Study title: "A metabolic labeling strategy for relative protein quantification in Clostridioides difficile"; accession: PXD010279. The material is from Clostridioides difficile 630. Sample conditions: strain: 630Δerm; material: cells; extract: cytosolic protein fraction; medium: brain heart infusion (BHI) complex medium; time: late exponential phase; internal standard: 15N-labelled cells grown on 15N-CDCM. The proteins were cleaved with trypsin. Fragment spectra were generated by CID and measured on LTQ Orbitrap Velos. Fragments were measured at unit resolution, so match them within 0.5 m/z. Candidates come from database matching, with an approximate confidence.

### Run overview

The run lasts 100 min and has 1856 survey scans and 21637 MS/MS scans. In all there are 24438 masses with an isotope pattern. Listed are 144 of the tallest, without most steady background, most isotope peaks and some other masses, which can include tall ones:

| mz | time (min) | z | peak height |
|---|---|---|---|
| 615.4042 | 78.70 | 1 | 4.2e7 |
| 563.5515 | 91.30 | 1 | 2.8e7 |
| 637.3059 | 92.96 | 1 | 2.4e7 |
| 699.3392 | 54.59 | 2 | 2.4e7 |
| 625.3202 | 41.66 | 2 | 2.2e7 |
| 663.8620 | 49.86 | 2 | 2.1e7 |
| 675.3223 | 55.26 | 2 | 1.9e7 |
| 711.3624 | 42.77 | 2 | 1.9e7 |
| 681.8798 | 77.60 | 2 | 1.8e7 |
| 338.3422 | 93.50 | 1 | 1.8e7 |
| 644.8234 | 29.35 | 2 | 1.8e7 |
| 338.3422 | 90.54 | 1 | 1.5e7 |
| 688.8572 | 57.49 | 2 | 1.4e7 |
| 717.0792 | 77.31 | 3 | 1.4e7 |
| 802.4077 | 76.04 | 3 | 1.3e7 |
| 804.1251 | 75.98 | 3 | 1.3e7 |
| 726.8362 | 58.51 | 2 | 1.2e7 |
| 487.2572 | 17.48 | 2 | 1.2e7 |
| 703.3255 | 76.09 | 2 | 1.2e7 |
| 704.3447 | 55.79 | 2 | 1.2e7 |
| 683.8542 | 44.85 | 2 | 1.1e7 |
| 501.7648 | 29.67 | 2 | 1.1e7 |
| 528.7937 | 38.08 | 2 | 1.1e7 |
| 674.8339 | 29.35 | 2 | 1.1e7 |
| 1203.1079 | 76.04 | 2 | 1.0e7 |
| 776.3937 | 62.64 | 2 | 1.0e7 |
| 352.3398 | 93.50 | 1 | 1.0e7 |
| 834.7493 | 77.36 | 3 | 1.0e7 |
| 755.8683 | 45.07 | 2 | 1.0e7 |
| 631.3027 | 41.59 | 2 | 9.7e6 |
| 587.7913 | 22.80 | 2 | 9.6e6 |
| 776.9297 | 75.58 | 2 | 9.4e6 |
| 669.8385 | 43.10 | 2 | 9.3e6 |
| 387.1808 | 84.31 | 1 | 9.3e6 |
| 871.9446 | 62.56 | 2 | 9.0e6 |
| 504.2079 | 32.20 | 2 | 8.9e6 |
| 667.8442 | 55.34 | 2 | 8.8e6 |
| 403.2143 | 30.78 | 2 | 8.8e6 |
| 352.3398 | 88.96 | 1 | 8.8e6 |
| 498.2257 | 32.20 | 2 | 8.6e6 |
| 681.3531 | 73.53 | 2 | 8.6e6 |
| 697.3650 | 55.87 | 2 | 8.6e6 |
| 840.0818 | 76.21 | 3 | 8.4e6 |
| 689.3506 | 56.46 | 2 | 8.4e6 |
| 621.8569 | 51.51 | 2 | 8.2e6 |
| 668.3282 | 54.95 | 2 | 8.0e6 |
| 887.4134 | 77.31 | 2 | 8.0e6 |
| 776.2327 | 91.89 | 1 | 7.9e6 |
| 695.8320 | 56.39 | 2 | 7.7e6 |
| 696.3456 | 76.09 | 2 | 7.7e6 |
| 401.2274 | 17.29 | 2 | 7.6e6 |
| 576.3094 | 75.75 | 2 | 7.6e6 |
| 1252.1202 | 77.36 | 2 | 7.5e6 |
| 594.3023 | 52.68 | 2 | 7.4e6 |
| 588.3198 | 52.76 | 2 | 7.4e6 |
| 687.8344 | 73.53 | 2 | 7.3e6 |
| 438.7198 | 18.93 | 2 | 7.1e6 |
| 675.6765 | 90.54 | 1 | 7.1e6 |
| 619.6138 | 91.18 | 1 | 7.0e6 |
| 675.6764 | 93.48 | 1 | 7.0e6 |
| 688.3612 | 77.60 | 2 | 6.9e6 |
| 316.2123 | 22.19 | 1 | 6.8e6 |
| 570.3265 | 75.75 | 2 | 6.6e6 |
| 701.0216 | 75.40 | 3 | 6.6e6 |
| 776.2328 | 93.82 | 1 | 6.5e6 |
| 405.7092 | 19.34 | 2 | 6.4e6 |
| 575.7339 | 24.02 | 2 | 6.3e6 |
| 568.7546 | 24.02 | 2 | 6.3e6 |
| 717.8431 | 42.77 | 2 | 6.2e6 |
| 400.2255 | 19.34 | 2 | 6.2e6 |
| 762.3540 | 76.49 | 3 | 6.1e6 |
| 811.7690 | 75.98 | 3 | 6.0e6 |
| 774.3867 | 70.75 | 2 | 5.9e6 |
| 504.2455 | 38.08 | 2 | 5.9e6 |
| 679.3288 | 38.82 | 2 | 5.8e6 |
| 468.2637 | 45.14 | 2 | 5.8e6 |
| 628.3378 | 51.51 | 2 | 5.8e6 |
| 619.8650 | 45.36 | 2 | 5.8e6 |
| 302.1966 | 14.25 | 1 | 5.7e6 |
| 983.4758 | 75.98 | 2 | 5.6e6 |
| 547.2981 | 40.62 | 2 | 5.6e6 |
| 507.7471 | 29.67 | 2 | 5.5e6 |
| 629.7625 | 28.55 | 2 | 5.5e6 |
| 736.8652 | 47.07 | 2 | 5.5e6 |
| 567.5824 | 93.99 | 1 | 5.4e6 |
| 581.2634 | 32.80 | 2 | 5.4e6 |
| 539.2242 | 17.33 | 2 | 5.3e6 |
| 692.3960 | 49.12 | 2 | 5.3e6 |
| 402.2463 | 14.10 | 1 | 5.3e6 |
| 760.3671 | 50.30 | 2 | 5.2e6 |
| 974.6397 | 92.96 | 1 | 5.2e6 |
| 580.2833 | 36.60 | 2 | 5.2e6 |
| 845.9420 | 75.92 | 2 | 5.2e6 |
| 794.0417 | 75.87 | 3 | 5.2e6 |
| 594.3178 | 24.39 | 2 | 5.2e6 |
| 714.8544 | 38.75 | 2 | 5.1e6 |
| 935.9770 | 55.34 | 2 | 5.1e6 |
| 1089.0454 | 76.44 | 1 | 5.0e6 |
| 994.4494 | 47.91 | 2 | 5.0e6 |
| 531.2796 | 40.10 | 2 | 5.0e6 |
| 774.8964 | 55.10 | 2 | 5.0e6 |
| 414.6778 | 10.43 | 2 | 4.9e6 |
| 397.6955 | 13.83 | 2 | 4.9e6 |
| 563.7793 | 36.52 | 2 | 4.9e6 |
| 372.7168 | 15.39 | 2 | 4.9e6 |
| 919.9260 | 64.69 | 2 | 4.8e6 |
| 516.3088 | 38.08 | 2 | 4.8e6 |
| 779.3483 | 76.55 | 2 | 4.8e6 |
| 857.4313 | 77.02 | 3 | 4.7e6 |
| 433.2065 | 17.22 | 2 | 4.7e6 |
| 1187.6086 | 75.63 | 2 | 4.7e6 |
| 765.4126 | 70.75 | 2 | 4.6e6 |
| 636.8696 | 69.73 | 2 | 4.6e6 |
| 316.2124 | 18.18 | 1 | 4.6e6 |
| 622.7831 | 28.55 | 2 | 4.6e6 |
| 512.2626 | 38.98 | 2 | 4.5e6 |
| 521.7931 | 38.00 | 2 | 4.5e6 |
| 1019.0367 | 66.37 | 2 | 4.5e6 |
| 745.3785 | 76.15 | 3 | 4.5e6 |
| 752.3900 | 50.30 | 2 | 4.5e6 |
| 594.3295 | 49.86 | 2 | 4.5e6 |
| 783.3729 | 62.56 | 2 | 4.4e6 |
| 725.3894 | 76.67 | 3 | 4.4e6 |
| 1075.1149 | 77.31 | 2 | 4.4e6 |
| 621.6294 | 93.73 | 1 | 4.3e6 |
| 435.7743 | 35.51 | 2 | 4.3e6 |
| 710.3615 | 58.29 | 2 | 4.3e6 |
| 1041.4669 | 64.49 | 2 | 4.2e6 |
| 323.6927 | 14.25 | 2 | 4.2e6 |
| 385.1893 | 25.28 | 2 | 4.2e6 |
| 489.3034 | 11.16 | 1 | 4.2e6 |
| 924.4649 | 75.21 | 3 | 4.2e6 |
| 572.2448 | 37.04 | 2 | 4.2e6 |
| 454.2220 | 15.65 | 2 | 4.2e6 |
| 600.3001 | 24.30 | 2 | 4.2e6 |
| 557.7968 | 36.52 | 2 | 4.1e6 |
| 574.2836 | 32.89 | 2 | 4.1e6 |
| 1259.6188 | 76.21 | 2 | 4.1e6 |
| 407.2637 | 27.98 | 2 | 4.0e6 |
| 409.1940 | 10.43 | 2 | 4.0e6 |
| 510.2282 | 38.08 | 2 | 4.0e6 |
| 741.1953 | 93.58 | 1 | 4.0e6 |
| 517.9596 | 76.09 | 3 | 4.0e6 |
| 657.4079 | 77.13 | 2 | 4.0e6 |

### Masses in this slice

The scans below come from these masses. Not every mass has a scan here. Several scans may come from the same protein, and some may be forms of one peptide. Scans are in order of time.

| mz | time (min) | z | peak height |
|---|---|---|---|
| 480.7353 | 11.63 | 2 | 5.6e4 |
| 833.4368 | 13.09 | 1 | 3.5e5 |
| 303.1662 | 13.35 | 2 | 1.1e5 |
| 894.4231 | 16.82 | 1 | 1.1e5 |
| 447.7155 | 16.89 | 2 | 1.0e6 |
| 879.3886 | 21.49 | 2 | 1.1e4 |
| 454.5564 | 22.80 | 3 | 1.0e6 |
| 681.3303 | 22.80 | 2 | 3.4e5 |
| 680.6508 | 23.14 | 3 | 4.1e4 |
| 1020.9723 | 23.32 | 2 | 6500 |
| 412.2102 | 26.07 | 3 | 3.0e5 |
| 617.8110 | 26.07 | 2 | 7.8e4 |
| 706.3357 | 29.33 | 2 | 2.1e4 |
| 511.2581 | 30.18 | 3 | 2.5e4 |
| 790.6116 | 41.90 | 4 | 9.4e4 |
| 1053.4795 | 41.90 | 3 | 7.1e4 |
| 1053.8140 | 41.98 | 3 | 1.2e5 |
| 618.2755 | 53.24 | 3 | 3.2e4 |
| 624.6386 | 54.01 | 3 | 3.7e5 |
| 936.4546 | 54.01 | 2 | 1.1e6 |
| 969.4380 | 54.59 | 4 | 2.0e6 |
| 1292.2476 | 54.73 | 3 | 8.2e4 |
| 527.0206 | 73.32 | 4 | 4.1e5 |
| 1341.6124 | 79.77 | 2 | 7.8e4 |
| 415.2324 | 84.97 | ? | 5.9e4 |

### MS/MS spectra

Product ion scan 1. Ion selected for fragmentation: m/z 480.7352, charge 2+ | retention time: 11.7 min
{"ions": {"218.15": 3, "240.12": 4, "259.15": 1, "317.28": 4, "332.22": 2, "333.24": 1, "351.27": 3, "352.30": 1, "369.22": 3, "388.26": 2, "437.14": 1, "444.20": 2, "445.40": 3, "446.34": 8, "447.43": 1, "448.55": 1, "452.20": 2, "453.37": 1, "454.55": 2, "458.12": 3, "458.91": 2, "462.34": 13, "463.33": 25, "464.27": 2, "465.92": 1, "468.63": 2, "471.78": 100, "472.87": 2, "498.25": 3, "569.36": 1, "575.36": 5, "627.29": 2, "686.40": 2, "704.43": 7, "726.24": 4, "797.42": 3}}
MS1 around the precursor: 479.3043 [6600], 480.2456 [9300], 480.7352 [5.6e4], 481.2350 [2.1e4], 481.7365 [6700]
Labelled peaks: [(218.15, "y2"), (317.28, "y3"), (446.34, "y4"), (575.36, "y5"), (704.43, "y6"), (240.12, "b2-NH3"), (369.22, "b3-NH3"), (498.25, "b4-NH3"), (627.29, "b5-NH3"), (726.24, "b6-NH3"), (797.42, "b7-NH3"), (471.78, "precursor-H2O++"), (447.43, "y4 13C")]
Hits:
* QQEEEVAK | 99%

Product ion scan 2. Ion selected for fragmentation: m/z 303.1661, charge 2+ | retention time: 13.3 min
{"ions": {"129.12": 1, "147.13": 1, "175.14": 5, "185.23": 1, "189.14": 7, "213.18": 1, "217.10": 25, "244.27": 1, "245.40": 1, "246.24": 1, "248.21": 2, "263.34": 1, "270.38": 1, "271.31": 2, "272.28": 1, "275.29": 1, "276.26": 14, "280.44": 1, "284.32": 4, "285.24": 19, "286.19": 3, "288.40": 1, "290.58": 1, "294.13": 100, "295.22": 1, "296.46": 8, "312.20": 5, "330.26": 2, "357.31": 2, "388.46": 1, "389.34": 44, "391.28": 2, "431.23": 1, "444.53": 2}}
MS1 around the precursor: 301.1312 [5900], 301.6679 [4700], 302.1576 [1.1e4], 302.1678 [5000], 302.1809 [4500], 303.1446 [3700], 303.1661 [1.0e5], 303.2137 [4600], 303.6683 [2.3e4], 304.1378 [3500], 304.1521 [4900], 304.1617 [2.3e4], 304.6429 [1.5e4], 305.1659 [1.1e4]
Labelled peaks: none
Hits: unidentified

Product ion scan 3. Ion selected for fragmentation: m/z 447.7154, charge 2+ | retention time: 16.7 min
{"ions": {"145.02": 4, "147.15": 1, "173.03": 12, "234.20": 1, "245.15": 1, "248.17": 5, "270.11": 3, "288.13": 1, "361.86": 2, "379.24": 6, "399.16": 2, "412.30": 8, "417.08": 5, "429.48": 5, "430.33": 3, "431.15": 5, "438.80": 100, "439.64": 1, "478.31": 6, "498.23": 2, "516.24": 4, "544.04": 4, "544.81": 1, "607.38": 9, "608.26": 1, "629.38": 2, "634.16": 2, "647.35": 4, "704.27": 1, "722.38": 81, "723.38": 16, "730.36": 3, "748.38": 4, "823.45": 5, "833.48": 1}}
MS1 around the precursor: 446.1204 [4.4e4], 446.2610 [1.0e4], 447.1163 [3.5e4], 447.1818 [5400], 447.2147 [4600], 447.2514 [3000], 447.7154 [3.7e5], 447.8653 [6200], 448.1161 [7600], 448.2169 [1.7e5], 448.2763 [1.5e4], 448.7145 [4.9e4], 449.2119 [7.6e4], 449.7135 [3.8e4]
Labelled peaks: [(147.15, "y1"), (248.17, "y2"), (379.24, "y3"), (478.31, "y4"), (607.38, "y5"), (722.38, "y6"), (823.45, "y7"), (412.30, "y7++"), (173.03, "b2"), (288.13, "b3"), (417.08, "b4"), (516.24, "b5"), (647.35, "b6"), (748.38, "b7"), (270.11, "b3-H2O"), (399.16, "b4-H2O"), (498.23, "b5-H2O"), (730.36, "b7-H2O"), (145.02, "a2"), (438.80, "precursor-H2O++"), (608.26, "y5 13C"), (723.38, "y6 13C")]
Hits:
* ATDEVMTK | 99%

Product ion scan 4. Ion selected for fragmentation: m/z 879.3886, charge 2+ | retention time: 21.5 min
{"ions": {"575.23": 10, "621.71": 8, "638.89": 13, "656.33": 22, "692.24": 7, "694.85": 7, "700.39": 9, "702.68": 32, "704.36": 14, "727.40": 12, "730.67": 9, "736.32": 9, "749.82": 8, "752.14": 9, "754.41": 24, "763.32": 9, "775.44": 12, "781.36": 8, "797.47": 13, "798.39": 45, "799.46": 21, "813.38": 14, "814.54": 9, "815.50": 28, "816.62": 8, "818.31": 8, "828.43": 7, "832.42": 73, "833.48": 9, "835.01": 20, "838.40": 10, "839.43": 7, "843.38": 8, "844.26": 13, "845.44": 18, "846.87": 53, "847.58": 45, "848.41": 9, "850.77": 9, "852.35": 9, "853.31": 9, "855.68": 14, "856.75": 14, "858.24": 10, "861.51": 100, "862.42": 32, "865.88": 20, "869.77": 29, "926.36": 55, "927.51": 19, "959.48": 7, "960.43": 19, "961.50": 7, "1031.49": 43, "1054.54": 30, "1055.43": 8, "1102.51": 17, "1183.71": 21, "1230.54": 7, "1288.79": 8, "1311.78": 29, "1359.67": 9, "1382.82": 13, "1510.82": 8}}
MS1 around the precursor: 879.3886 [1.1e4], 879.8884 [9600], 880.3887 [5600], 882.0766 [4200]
Labelled peaks: [(575.23, "y5"), (704.36, "y6"), (775.44, "y7"), (832.42, "y8"), (960.43, "y9"), (1031.49, "y10"), (1102.51, "y11"), (1230.54, "y12"), (656.33, "b6"), (727.40, "b7"), (798.39, "b8"), (926.36, "b9"), (1054.54, "b11"), (1183.71, "b12"), (1382.82, "b14"), (1510.82, "b15"), (781.36, "b8-NH3"), (799.46, "b8 13C"), (833.48, "y8 13C"), (927.51, "b9 13C"), (961.50, "y9 13C"), (1055.43, "b11 13C")]
Hits:
* AAQEQQAAQGAEQAQDN | 99%

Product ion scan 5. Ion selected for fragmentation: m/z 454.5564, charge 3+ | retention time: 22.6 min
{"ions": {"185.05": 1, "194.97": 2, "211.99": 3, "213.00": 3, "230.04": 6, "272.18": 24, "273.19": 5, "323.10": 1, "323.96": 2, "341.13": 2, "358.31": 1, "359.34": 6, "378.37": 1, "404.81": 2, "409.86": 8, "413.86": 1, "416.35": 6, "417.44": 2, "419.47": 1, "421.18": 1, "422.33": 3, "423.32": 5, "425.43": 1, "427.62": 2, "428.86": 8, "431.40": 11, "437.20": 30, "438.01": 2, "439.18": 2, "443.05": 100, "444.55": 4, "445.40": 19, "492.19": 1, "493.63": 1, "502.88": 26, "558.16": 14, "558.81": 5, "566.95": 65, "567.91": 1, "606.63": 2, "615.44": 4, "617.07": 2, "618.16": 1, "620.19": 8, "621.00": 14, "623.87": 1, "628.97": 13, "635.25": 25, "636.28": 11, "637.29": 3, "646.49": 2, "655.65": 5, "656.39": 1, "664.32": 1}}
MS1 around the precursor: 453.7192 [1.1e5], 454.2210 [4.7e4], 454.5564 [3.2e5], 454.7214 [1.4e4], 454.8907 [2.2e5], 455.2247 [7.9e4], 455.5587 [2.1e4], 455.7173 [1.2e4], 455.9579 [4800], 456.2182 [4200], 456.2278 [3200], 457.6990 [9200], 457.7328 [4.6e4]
Labelled peaks: [(646.49, "y5"), (409.86, "y7++"), (445.40, "y8++"), (502.88, "y9++"), (566.95, "y10++"), (230.04, "b2"), (423.32, "b8++"), (211.99, "b2-H2O"), (213.00, "b2-NH3"), (558.16, "y10-H2O++ or y10-NH3++")]
Hits:
* DNQDATAEELKK | 99%

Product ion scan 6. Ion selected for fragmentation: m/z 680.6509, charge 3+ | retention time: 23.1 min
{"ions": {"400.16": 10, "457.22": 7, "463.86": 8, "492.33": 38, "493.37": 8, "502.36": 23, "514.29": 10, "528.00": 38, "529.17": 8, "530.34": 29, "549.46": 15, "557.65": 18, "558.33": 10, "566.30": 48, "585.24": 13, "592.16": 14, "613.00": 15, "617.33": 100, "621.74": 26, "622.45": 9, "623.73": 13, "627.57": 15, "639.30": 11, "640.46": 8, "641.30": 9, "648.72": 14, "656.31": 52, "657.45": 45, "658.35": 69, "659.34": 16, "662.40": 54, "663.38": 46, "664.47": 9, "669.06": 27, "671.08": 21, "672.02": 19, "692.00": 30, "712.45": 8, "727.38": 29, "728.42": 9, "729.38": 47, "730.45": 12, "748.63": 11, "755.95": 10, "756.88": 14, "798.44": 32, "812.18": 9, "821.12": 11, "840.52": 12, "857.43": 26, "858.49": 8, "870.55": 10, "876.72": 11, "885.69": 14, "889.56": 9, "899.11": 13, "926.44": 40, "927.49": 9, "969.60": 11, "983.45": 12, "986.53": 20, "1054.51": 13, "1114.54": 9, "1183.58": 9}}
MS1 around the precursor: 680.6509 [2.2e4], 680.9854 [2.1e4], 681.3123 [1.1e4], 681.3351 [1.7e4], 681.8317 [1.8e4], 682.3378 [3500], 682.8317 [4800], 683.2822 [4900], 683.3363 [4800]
Compared with scan 4, the neutral mass is about 282.17 Da heavier. Recurring here: scan 4's b7, b8, b9, b11 and b12. Moved by the same mass: that scan's y5 to 857.43 (y8 here), y6 to 986.53 (y9 here), y8 to 1114.54 (y11 here).
Labelled peaks: [(530.34, "y5"), (658.35, "y6"), (729.38, "y7"), (857.43, "y8"), (986.53, "y9"), (1114.54, "y11"), (621.74, "y12++"), (756.88, "y15++"), (821.12, "y16++"), (885.69, "y17++"), (400.16, "b4"), (727.38, "b7"), (798.44, "b8"), (926.44, "b9"), (463.86, "b9++"), (983.45, "b10"), (492.33, "b10++"), (1054.51, "b11"), (528.00, "b11++"), (1183.58, "b12"), (692.00, "b14++"), (755.95, "b15++"), (870.55, "b17++"), (899.11, "b18++"), (641.30, "y6-NH3"), (712.45, "y7-NH3"), (639.30, "b6-NH3"), (656.31, "b6 or b13++"), (659.34, "y6 13C"), (728.42, "b7 13C"), (730.45, "y7 13C"), (858.49, "y8 13C"), (927.49, "b9 13C")]
Hits:
* AAQEQQAAQGAEQAQDNGPK | 99%

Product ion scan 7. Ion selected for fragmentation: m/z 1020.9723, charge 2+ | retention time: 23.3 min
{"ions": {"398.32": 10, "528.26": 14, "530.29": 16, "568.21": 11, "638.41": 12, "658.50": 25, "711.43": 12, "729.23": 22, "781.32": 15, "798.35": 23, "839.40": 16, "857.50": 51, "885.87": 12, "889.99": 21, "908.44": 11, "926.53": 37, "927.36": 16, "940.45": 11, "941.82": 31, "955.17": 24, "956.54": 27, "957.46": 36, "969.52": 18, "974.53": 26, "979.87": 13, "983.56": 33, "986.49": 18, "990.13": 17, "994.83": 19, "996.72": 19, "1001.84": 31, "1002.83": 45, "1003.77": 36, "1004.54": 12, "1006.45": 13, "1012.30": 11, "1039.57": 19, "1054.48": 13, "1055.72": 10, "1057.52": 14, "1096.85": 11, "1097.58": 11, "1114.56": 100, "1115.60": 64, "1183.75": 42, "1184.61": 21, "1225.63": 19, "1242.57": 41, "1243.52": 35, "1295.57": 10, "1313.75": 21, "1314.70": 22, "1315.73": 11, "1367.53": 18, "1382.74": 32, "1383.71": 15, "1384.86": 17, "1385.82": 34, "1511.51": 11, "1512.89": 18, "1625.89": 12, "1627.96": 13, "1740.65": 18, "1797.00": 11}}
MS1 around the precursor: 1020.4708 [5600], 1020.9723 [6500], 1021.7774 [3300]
Labelled peaks: [(530.29, "y5"), (658.50, "y6"), (857.50, "y8"), (986.49, "y9"), (1057.52, "y10"), (1114.56, "y11"), (1242.57, "y12"), (1313.75, "y13"), (1384.86, "y14"), (1512.89, "y15"), (528.26, "b5"), (798.35, "b8"), (926.53, "b9"), (983.56, "b10"), (1054.48, "b11"), (1183.75, "b12"), (1382.74, "b14"), (1625.89, "b16"), (1797.00, "b18"), (398.32, "y4-NH3"), (711.43, "y7-H2O"), (839.40, "y8-H2O"), (969.52, "y9-NH3"), (1039.57, "y10-H2O"), (1097.58, "y11-NH3"), (1225.63, "y12-NH3"), (638.41, "b6-H2O"), (908.44, "b9-H2O"), (927.36, "b9 13C"), (1115.60, "y11 13C"), (1184.61, "b12 13C"), (1243.52, "y12 13C"), (1383.71, "b14 13C")]
Hits:
* AAQEQQAAQGAEQAQDNGPK at M+1 | 99%

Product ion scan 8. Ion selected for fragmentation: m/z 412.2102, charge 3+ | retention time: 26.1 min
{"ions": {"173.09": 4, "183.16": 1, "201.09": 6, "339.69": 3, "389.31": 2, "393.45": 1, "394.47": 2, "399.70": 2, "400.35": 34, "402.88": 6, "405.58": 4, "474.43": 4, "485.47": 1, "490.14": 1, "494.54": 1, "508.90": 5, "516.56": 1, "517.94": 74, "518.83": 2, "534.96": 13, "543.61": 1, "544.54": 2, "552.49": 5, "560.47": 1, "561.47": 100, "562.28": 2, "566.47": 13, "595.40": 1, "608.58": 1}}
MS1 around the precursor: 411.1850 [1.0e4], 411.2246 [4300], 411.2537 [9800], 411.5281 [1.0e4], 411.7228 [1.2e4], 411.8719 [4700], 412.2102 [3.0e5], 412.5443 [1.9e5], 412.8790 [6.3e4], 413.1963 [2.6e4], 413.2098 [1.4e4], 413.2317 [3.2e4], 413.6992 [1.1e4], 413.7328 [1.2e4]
Labelled peaks: [(517.94, "y9++"), (561.47, "y10++"), (201.09, "b2"), (508.90, "y9-H2O++"), (552.49, "y10-H2O++")]
Hits:
* ISSGEKEDIEK | 99%

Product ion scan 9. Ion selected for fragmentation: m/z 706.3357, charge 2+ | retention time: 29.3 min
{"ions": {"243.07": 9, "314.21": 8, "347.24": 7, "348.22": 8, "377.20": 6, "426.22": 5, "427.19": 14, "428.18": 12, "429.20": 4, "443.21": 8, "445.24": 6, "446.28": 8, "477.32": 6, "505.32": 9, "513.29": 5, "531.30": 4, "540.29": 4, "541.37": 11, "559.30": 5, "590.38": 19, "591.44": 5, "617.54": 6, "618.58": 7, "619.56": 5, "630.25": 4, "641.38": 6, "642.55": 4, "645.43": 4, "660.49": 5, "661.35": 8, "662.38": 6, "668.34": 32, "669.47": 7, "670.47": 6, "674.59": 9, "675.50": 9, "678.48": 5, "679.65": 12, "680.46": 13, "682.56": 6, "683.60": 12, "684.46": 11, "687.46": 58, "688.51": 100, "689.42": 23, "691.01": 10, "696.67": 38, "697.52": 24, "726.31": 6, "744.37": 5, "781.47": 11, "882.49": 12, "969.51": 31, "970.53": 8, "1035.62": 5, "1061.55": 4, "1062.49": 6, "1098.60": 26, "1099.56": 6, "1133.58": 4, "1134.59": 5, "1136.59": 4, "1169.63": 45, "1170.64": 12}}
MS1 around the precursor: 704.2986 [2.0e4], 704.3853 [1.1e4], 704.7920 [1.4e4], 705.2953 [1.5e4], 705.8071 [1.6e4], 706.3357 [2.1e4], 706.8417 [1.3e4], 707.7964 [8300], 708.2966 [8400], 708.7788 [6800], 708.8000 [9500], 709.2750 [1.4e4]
Labelled peaks: [(377.20, "y3"), (505.32, "y4"), (668.34, "y5"), (781.47, "y6"), (882.49, "y7"), (969.51, "y8"), (1098.60, "y9"), (1169.63, "y10"), (243.07, "b2"), (314.21, "b3"), (443.21, "b4"), (744.37, "b7"), (1035.62, "b9"), (1136.59, "b10"), (426.22, "b4-NH3"), (513.29, "b5-NH3"), (726.31, "b7-H2O"), (669.47, "y5 13C"), (970.53, "y8 13C"), (1099.56, "y9 13C"), (1170.64, "y10 13C")]
Hits:
* NQAESTIYQTEK | 99%

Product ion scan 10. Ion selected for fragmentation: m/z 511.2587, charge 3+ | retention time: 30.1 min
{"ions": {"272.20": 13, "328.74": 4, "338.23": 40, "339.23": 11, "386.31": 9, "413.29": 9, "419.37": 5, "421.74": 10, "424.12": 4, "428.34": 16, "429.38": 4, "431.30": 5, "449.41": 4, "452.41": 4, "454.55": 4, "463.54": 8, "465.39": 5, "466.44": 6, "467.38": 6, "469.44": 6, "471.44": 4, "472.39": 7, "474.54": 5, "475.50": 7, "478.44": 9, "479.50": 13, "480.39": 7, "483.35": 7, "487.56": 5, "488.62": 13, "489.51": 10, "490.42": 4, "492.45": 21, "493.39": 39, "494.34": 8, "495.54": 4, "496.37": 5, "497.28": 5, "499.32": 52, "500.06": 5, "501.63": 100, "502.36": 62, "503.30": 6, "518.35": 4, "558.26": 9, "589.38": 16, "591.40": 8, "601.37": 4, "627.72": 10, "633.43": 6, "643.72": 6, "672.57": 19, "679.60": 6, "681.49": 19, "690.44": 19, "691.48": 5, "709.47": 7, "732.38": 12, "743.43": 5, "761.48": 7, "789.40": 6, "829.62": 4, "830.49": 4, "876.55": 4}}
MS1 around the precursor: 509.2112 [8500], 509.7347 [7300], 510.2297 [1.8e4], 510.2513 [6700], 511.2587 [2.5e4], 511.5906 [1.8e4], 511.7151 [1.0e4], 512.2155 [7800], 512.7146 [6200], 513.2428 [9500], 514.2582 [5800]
Labelled peaks: [(518.35, "y4"), (589.38, "y5"), (690.44, "y6"), (761.48, "y7"), (876.55, "y8"), (502.36, "y9++"), (681.49, "y12++"), (421.74, "b8++"), (627.72, "b12-H2O++"), (386.31, "b7++ or a4"), (691.48, "y6 13C")]
Hits:
* AVKDNQDATAEELK | 99%

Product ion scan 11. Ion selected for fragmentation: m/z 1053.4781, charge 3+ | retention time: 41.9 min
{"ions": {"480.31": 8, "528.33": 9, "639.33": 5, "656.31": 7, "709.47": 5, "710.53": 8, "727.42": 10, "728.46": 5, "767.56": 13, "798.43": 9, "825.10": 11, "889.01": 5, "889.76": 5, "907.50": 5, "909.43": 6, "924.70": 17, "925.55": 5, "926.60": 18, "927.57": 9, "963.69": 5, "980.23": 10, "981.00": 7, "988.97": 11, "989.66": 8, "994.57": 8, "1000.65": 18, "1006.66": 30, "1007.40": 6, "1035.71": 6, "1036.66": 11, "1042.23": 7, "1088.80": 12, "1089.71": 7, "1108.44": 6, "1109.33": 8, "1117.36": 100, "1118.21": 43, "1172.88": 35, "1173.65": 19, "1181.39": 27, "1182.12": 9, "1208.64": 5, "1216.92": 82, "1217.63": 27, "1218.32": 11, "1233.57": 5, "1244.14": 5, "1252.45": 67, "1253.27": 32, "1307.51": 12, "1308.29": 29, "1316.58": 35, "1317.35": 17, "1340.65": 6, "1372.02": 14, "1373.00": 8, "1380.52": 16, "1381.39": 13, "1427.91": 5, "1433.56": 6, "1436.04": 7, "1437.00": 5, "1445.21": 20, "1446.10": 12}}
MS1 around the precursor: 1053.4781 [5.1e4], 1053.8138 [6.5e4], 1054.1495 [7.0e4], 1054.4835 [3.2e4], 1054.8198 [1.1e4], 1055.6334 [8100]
Relative to scan 6, the neutral mass is about 1118.48 Da heavier. Shared peaks include scan 6's b7, b8 and b9. Shifted by that mass, divided by the ion's charge: that scan's y12++ to 1181.39 (y22++ here), y15++ to 1316.58 (y25++ here), y16++ to 1380.52 (y26++ here).
Labelled peaks: [(480.31, "y4"), (907.50, "y8"), (767.56, "y14++"), (825.10, "y15++"), (889.01, "y16++"), (924.70, "y17++"), (1088.80, "y20++"), (1117.36, "y21++"), (1181.39, "y22++"), (1216.92, "y23++"), (1252.45, "y24++"), (1316.58, "y25++"), (1380.52, "y26++"), (528.33, "b5"), (656.31, "b6"), (727.42, "b7"), (798.43, "b8"), (926.60, "b9"), (639.33, "b6-NH3"), (709.47, "b7-H2O"), (909.43, "b9-NH3"), (728.46, "b7 13C"), (927.57, "b9 13C")]
Hits:
* AAQEQQAAQGAEQAQDNGPKDDNVVDADFK | 99%

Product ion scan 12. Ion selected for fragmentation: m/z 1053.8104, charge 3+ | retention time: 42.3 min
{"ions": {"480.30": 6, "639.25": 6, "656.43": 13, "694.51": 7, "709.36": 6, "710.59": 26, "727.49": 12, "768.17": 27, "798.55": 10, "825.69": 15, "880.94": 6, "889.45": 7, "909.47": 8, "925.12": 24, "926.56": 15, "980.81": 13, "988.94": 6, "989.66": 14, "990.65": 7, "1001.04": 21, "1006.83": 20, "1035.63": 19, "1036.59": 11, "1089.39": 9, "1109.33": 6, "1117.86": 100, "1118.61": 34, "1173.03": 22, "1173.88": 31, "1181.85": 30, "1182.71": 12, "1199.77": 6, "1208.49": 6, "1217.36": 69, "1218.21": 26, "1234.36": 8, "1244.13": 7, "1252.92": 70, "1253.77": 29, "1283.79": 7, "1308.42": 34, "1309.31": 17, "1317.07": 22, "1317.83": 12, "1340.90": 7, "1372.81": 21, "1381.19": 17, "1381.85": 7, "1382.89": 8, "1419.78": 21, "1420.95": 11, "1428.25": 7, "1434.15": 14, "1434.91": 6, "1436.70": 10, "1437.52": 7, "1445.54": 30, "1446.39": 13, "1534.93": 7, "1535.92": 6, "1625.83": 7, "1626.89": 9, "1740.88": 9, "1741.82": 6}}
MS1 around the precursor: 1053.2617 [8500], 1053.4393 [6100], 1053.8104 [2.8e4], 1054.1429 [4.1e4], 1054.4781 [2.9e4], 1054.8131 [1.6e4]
Relative to scan 11, this peptide measures about 1.00 Da heavier. Shared peaks include that scan's b8, b9, y4, y17++, y22++, y23++, y24++ and y25++.
Labelled peaks: [(480.30, "y4"), (694.51, "y6"), (1419.78, "y13"), (710.59, "y13++"), (1534.93, "y14"), (768.17, "y14++"), (825.69, "y15++"), (925.12, "y17++"), (988.94, "y18++"), (1089.39, "y20++"), (1117.86, "y21++"), (1181.85, "y22++"), (1217.36, "y23++"), (1252.92, "y24++"), (1317.07, "y25++"), (1445.54, "y27++"), (1006.83, "y28+++"), (727.49, "b7"), (798.55, "b8"), (926.56, "b9"), (1625.83, "b16"), (1740.88, "b17"), (1340.90, "b26++"), (639.25, "b6-NH3"), (709.36, "b7-H2O"), (909.47, "b9-NH3"), (656.43, "b6 or b13++"), (1420.95, "y13 13C"), (1535.92, "y14 13C"), (1626.89, "b16 13C"), (1741.82, "b17 13C")]
Hits:
* AAQEQQAAQGAEQAQDN[Deamidated]GPKDDNVVDADFK | 90%
* AAQEQQAAQGAEQAQDNGPKDDN[Deamidated]VVDADFK | 5%
The site of the modification is ambiguous.

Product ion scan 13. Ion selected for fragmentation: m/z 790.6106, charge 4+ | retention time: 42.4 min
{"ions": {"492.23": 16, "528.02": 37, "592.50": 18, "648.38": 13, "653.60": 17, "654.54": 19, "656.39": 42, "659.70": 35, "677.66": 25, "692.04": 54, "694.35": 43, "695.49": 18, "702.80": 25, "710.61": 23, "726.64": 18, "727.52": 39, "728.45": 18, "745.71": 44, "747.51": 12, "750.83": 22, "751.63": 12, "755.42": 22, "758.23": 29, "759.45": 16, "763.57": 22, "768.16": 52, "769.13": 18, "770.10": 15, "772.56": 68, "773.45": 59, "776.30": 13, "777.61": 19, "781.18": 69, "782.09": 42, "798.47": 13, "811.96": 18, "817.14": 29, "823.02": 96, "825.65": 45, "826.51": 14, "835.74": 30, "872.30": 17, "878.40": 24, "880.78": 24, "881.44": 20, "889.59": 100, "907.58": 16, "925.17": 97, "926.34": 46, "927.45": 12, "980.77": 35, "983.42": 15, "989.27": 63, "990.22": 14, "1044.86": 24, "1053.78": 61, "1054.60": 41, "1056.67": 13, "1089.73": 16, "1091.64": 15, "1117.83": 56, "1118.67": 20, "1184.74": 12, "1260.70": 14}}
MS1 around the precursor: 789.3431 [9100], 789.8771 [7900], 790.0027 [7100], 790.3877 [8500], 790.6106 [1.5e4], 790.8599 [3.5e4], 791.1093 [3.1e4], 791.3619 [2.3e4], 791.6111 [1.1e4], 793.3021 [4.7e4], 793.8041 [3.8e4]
The same neutral mass as scan 12, in a different charge state and at about the same time. Recurring here: scan 12's b8, y6, y13++, y14++, y15++, y17++, y18++ and y21++.
Labelled peaks: [(694.35, "y6"), (907.58, "y8"), (710.61, "y13++"), (768.16, "y14++"), (825.65, "y15++"), (889.59, "y16++"), (925.17, "y17++"), (989.27, "y18++"), (659.70, "y18+++"), (1053.78, "y19++"), (726.64, "y20+++"), (1117.83, "y21++"), (745.71, "y21+++"), (811.96, "y23+++"), (835.74, "y24+++"), (878.40, "y25+++"), (656.39, "b6"), (727.52, "b7"), (798.47, "b8"), (983.42, "b10"), (695.49, "y6 13C"), (728.45, "b7 13C")]
Hits:
* AAQEQQAAQGAEQAQDN[Deamidated]GPKDDNVVDADFK | 80%
* AAQEQQAAQGAEQAQDNGPKDDN[Deamidated]VVDADFK | 5%
The site of the modification is ambiguous.

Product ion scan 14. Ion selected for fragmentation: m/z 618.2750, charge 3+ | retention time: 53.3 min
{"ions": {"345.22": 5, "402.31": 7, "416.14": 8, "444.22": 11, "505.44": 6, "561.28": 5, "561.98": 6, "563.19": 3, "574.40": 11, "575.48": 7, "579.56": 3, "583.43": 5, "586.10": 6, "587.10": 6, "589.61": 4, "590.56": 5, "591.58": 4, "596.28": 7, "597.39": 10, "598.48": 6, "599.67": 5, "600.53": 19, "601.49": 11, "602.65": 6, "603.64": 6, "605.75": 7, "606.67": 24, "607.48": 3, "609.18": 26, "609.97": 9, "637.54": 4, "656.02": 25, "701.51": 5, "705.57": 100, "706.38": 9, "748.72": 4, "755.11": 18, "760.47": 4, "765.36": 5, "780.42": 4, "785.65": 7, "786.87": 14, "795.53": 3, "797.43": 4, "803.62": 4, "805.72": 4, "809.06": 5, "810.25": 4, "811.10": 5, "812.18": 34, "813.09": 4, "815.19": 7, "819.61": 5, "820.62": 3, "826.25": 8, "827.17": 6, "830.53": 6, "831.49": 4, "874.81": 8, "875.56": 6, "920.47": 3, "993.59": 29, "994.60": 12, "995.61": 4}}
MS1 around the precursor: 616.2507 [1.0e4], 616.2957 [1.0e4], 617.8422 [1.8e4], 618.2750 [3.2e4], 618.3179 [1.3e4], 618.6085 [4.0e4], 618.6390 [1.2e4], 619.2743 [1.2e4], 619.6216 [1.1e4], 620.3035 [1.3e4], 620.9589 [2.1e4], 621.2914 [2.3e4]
Labelled peaks: [(505.44, "y8++"), (656.02, "y11++"), (705.57, "y12++"), (755.11, "y13++"), (812.18, "y14++"), (345.22, "b3"), (444.22, "b4"), (826.25, "b8-H2O"), (416.14, "a4")]
Hits:
* DDNVVDADFKEVDEDK | 99%

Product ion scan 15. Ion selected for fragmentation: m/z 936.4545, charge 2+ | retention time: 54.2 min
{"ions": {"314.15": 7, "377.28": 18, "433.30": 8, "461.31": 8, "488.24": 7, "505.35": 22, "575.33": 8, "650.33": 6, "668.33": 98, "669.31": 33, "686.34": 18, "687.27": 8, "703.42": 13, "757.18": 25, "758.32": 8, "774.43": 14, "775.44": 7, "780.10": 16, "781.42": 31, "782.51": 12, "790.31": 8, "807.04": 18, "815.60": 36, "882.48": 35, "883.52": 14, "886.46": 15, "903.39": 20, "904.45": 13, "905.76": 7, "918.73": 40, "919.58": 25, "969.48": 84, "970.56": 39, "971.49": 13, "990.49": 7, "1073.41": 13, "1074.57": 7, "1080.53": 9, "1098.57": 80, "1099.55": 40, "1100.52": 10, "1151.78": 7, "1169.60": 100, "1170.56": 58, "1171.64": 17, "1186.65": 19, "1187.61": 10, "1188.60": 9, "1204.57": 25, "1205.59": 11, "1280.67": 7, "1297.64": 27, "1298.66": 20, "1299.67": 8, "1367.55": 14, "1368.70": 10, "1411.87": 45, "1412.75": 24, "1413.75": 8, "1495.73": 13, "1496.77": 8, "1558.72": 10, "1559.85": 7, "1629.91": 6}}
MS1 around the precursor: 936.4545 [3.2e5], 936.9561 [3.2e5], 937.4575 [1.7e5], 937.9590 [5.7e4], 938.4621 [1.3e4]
Relative to scan 9, the neutral mass is about 460.24 Da heavier. The peaks in common include that scan's y3, y4, y5, y6, y7, y8, y9 and y10. Shifted by that mass: scan 9's b2 to 703.42 (b6 here), b3 to 774.43 (b7 here), b4 to 903.39 (b8 here), b7 to 1204.57 (b11 here), b9 to 1495.73 (b13 here).
Labelled peaks: [(377.28, "y3"), (505.35, "y4"), (668.33, "y5"), (781.42, "y6"), (882.48, "y7"), (969.48, "y8"), (1098.57, "y9"), (1169.60, "y10"), (1297.64, "y11"), (1411.87, "y12"), (1558.72, "y13"), (780.10, "y13++"), (1629.91, "y14"), (815.60, "y14++"), (314.15, "b3"), (461.31, "b4"), (575.33, "b5"), (703.42, "b6"), (774.43, "b7"), (903.39, "b8"), (990.49, "b9"), (1204.57, "b11"), (1367.55, "b12"), (1495.73, "b13"), (488.24, "y4-NH3"), (650.33, "y5-H2O"), (1080.53, "y9-H2O"), (1280.67, "y11-NH3"), (686.34, "b6-NH3"), (886.46, "b8-NH3"), (1073.41, "b10-H2O"), (1186.65, "b11-H2O"), (433.30, "a4"), (669.31, "y5 13C"), (687.27, "b6-NH3 13C"), (775.44, "b7 13C"), (782.51, "y6 13C"), (883.52, "y7 13C"), (904.45, "b8 13C"), (970.56, "y8 13C"), (1099.55, "y9 13C"), (1170.56, "y10 13C"), (1205.59, "b11 13C"), (1298.66, "y11 13C"), (1368.70, "b12 13C"), (1412.75, "y12 13C"), (1496.77, "b13 13C"), (1559.85, "y13 13C")]
Hits:
* IEAFNQAESTIYQTEK | 99%

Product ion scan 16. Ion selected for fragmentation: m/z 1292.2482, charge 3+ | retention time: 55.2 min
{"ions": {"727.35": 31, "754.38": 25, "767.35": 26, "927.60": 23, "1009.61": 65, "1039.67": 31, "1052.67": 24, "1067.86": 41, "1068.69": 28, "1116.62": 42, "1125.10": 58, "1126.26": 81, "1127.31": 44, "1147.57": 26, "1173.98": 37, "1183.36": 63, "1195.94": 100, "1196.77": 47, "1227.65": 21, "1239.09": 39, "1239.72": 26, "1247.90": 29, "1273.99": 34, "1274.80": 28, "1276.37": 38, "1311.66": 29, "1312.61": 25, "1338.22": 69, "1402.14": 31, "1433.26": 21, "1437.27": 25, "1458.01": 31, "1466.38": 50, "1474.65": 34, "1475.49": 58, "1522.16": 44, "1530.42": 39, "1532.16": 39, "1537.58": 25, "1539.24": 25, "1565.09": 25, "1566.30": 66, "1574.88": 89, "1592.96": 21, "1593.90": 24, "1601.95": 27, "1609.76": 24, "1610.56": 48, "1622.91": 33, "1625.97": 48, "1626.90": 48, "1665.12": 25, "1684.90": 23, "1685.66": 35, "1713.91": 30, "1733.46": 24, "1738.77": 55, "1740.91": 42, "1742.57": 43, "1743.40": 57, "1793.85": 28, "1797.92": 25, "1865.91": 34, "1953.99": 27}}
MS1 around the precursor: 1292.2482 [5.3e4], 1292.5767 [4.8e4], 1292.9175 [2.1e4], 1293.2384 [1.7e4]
Labelled peaks: [(1009.61, "y8"), (1195.94, "y10"), (1622.91, "y14"), (1039.67, "y18++"), (1125.10, "y20++"), (1474.65, "y27++"), (1609.76, "y30++"), (727.35, "b7"), (1311.66, "b13"), (1625.97, "b16"), (1433.26, "b28++"), (1684.90, "b32++"), (1742.57, "b33++"), (1437.27, "y26-H2O++"), (1665.12, "y31-H2O++"), (1733.46, "b33-H2O++"), (1797.92, "b34-H2O++"), (1196.77, "y10 13C"), (1312.61, "b13 13C"), (1626.90, "b16 13C")]
Hits:
* AAQEQQAAQGAEQAQDNGPKDDNVVDADFKEVDEDK at M+1 | 55%
* AAQEQQAAQGAEQAQDN[Deamidated]GPKDDNVVDADFKEVDEDK | 25%
* other | 20%
Deamidation and a 13C precursor both add about 1 Da.

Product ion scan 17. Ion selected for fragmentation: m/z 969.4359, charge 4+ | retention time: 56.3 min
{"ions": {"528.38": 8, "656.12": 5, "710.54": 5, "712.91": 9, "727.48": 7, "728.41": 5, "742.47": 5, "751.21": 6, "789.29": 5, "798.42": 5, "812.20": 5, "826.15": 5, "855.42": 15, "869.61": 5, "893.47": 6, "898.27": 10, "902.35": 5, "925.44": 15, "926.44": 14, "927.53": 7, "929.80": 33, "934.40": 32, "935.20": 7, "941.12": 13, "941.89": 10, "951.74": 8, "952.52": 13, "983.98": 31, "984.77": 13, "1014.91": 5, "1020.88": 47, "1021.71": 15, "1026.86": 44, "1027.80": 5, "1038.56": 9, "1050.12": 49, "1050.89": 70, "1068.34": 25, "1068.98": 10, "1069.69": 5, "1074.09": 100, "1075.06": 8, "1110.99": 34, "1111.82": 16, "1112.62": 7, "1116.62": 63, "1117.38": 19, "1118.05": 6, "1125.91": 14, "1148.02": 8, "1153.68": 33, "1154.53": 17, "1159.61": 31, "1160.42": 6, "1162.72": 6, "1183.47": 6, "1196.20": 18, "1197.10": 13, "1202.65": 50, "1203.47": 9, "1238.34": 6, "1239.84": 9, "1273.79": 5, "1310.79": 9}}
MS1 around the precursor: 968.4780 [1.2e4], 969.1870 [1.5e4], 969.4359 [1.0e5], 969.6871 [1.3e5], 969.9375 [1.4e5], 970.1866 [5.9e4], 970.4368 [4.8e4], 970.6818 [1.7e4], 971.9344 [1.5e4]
Labelled peaks: [(1310.79, "y11"), (712.91, "y19+++"), (1125.91, "y20++"), (855.42, "y23+++"), (941.12, "y25+++"), (983.98, "y27+++"), (1026.86, "y28+++"), (1050.12, "y29+++"), (1074.09, "y30+++"), (1159.61, "y32+++"), (1202.65, "y33+++"), (528.38, "b5"), (727.48, "b7"), (798.42, "b8"), (1183.47, "b12"), (1068.98, "b21++ or y19++"), (1116.62, "y31+++ or y20-H2O++")]
Hits:
* AAQEQQAAQGAEQAQDNGPKDDN[Deamidated]VVDADFKEVDEDK | 20%
* AAQEQQAAQGAEQAQDN[Deamidated]GPKDDNVVDADFKEVDEDK | 15%
* AAQEQQAAQGAEQAQDNGPKDDNVVDADFKEVDEDK at M+1 | 5%
* other | 60%

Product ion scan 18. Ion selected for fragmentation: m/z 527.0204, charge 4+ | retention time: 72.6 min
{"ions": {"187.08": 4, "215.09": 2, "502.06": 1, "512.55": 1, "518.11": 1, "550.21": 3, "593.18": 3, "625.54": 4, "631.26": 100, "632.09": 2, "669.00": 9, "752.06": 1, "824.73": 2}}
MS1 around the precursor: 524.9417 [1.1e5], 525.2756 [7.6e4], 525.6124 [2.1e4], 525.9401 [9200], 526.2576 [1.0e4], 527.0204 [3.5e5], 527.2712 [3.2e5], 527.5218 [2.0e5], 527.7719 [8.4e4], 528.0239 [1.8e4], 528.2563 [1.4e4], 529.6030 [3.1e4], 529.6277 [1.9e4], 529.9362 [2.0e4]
Labelled peaks: [(824.73, "y15++"), (550.21, "y15+++"), (593.18, "y16+++"), (631.26, "y17+++"), (669.00, "y18+++"), (215.09, "b2"), (187.08, "a2")]
Hits:
* TLNELGDKISSGEKEDIEK | 90%

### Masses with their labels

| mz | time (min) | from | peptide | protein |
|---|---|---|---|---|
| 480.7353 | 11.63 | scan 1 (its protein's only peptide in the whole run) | QQEEEVAK | Hydantoinase (X1W3M5) (rests on one peptide) |
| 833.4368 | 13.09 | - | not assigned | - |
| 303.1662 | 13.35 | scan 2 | not assigned | - |
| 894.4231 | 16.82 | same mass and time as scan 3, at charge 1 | ATDEVMTK | dnaK |
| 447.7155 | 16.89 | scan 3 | ATDEVMTK | dnaK |
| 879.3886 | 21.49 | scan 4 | AAQEQQAAQGAEQAQDN | dnaK |
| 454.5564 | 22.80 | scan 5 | DNQDATAEELKK | dnaK |
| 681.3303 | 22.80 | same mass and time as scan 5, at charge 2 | DNQDATAEELKK | dnaK |
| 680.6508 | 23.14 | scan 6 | AAQEQQAAQGAEQAQDNGPK | dnaK |
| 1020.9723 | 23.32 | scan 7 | AAQEQQAAQGAEQAQDNGPK at M+1 | dnaK |
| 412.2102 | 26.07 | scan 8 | ISSGEKEDIEK | dnaK |
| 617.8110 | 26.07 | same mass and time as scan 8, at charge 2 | ISSGEKEDIEK | dnaK |
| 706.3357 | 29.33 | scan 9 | NQAESTIYQTEK | dnaK |
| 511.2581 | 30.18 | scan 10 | AVKDNQDATAEELK | dnaK |
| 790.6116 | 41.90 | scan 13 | AAQEQQAAQGAEQAQDN[Deamidated]GPKDDNVVDADFK (site uncertain) | dnaK |
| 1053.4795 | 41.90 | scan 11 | AAQEQQAAQGAEQAQDNGPKDDNVVDADFK | dnaK |
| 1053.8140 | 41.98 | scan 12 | AAQEQQAAQGAEQAQDN[Deamidated]GPKDDNVVDADFK (site uncertain) | dnaK |
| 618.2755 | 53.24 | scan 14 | DDNVVDADFKEVDEDK | dnaK |
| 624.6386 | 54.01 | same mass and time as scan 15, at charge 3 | IEAFNQAESTIYQTEK | dnaK |
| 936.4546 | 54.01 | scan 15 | IEAFNQAESTIYQTEK | dnaK |
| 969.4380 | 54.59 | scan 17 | AAQEQQAAQGAEQAQDNGPKDDN[Deamidated]VVDADFKEVDEDK (only a guess) | dnaK, if the peptide is right |
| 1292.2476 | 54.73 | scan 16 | AAQEQQAAQGAEQAQDNGPKDDNVVDADFKEVDEDK at M+1 (uncertain) | dnaK, if the peptide is right |
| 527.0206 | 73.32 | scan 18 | TLNELGDKISSGEKEDIEK | dnaK |
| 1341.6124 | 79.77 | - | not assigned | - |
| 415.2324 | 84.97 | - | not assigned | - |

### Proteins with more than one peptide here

- Scans 3, 4, 5, 6, 7, 8, 9, 10, 11, 12, 13, 14, 15 and 18: 11 peptides of Chaperone protein DnaK (dnaK, Q182E8). These scans cover residues 505-539, 546-568 and 580-615 of its 615 residues. Scans 16 and 17 may belong here too.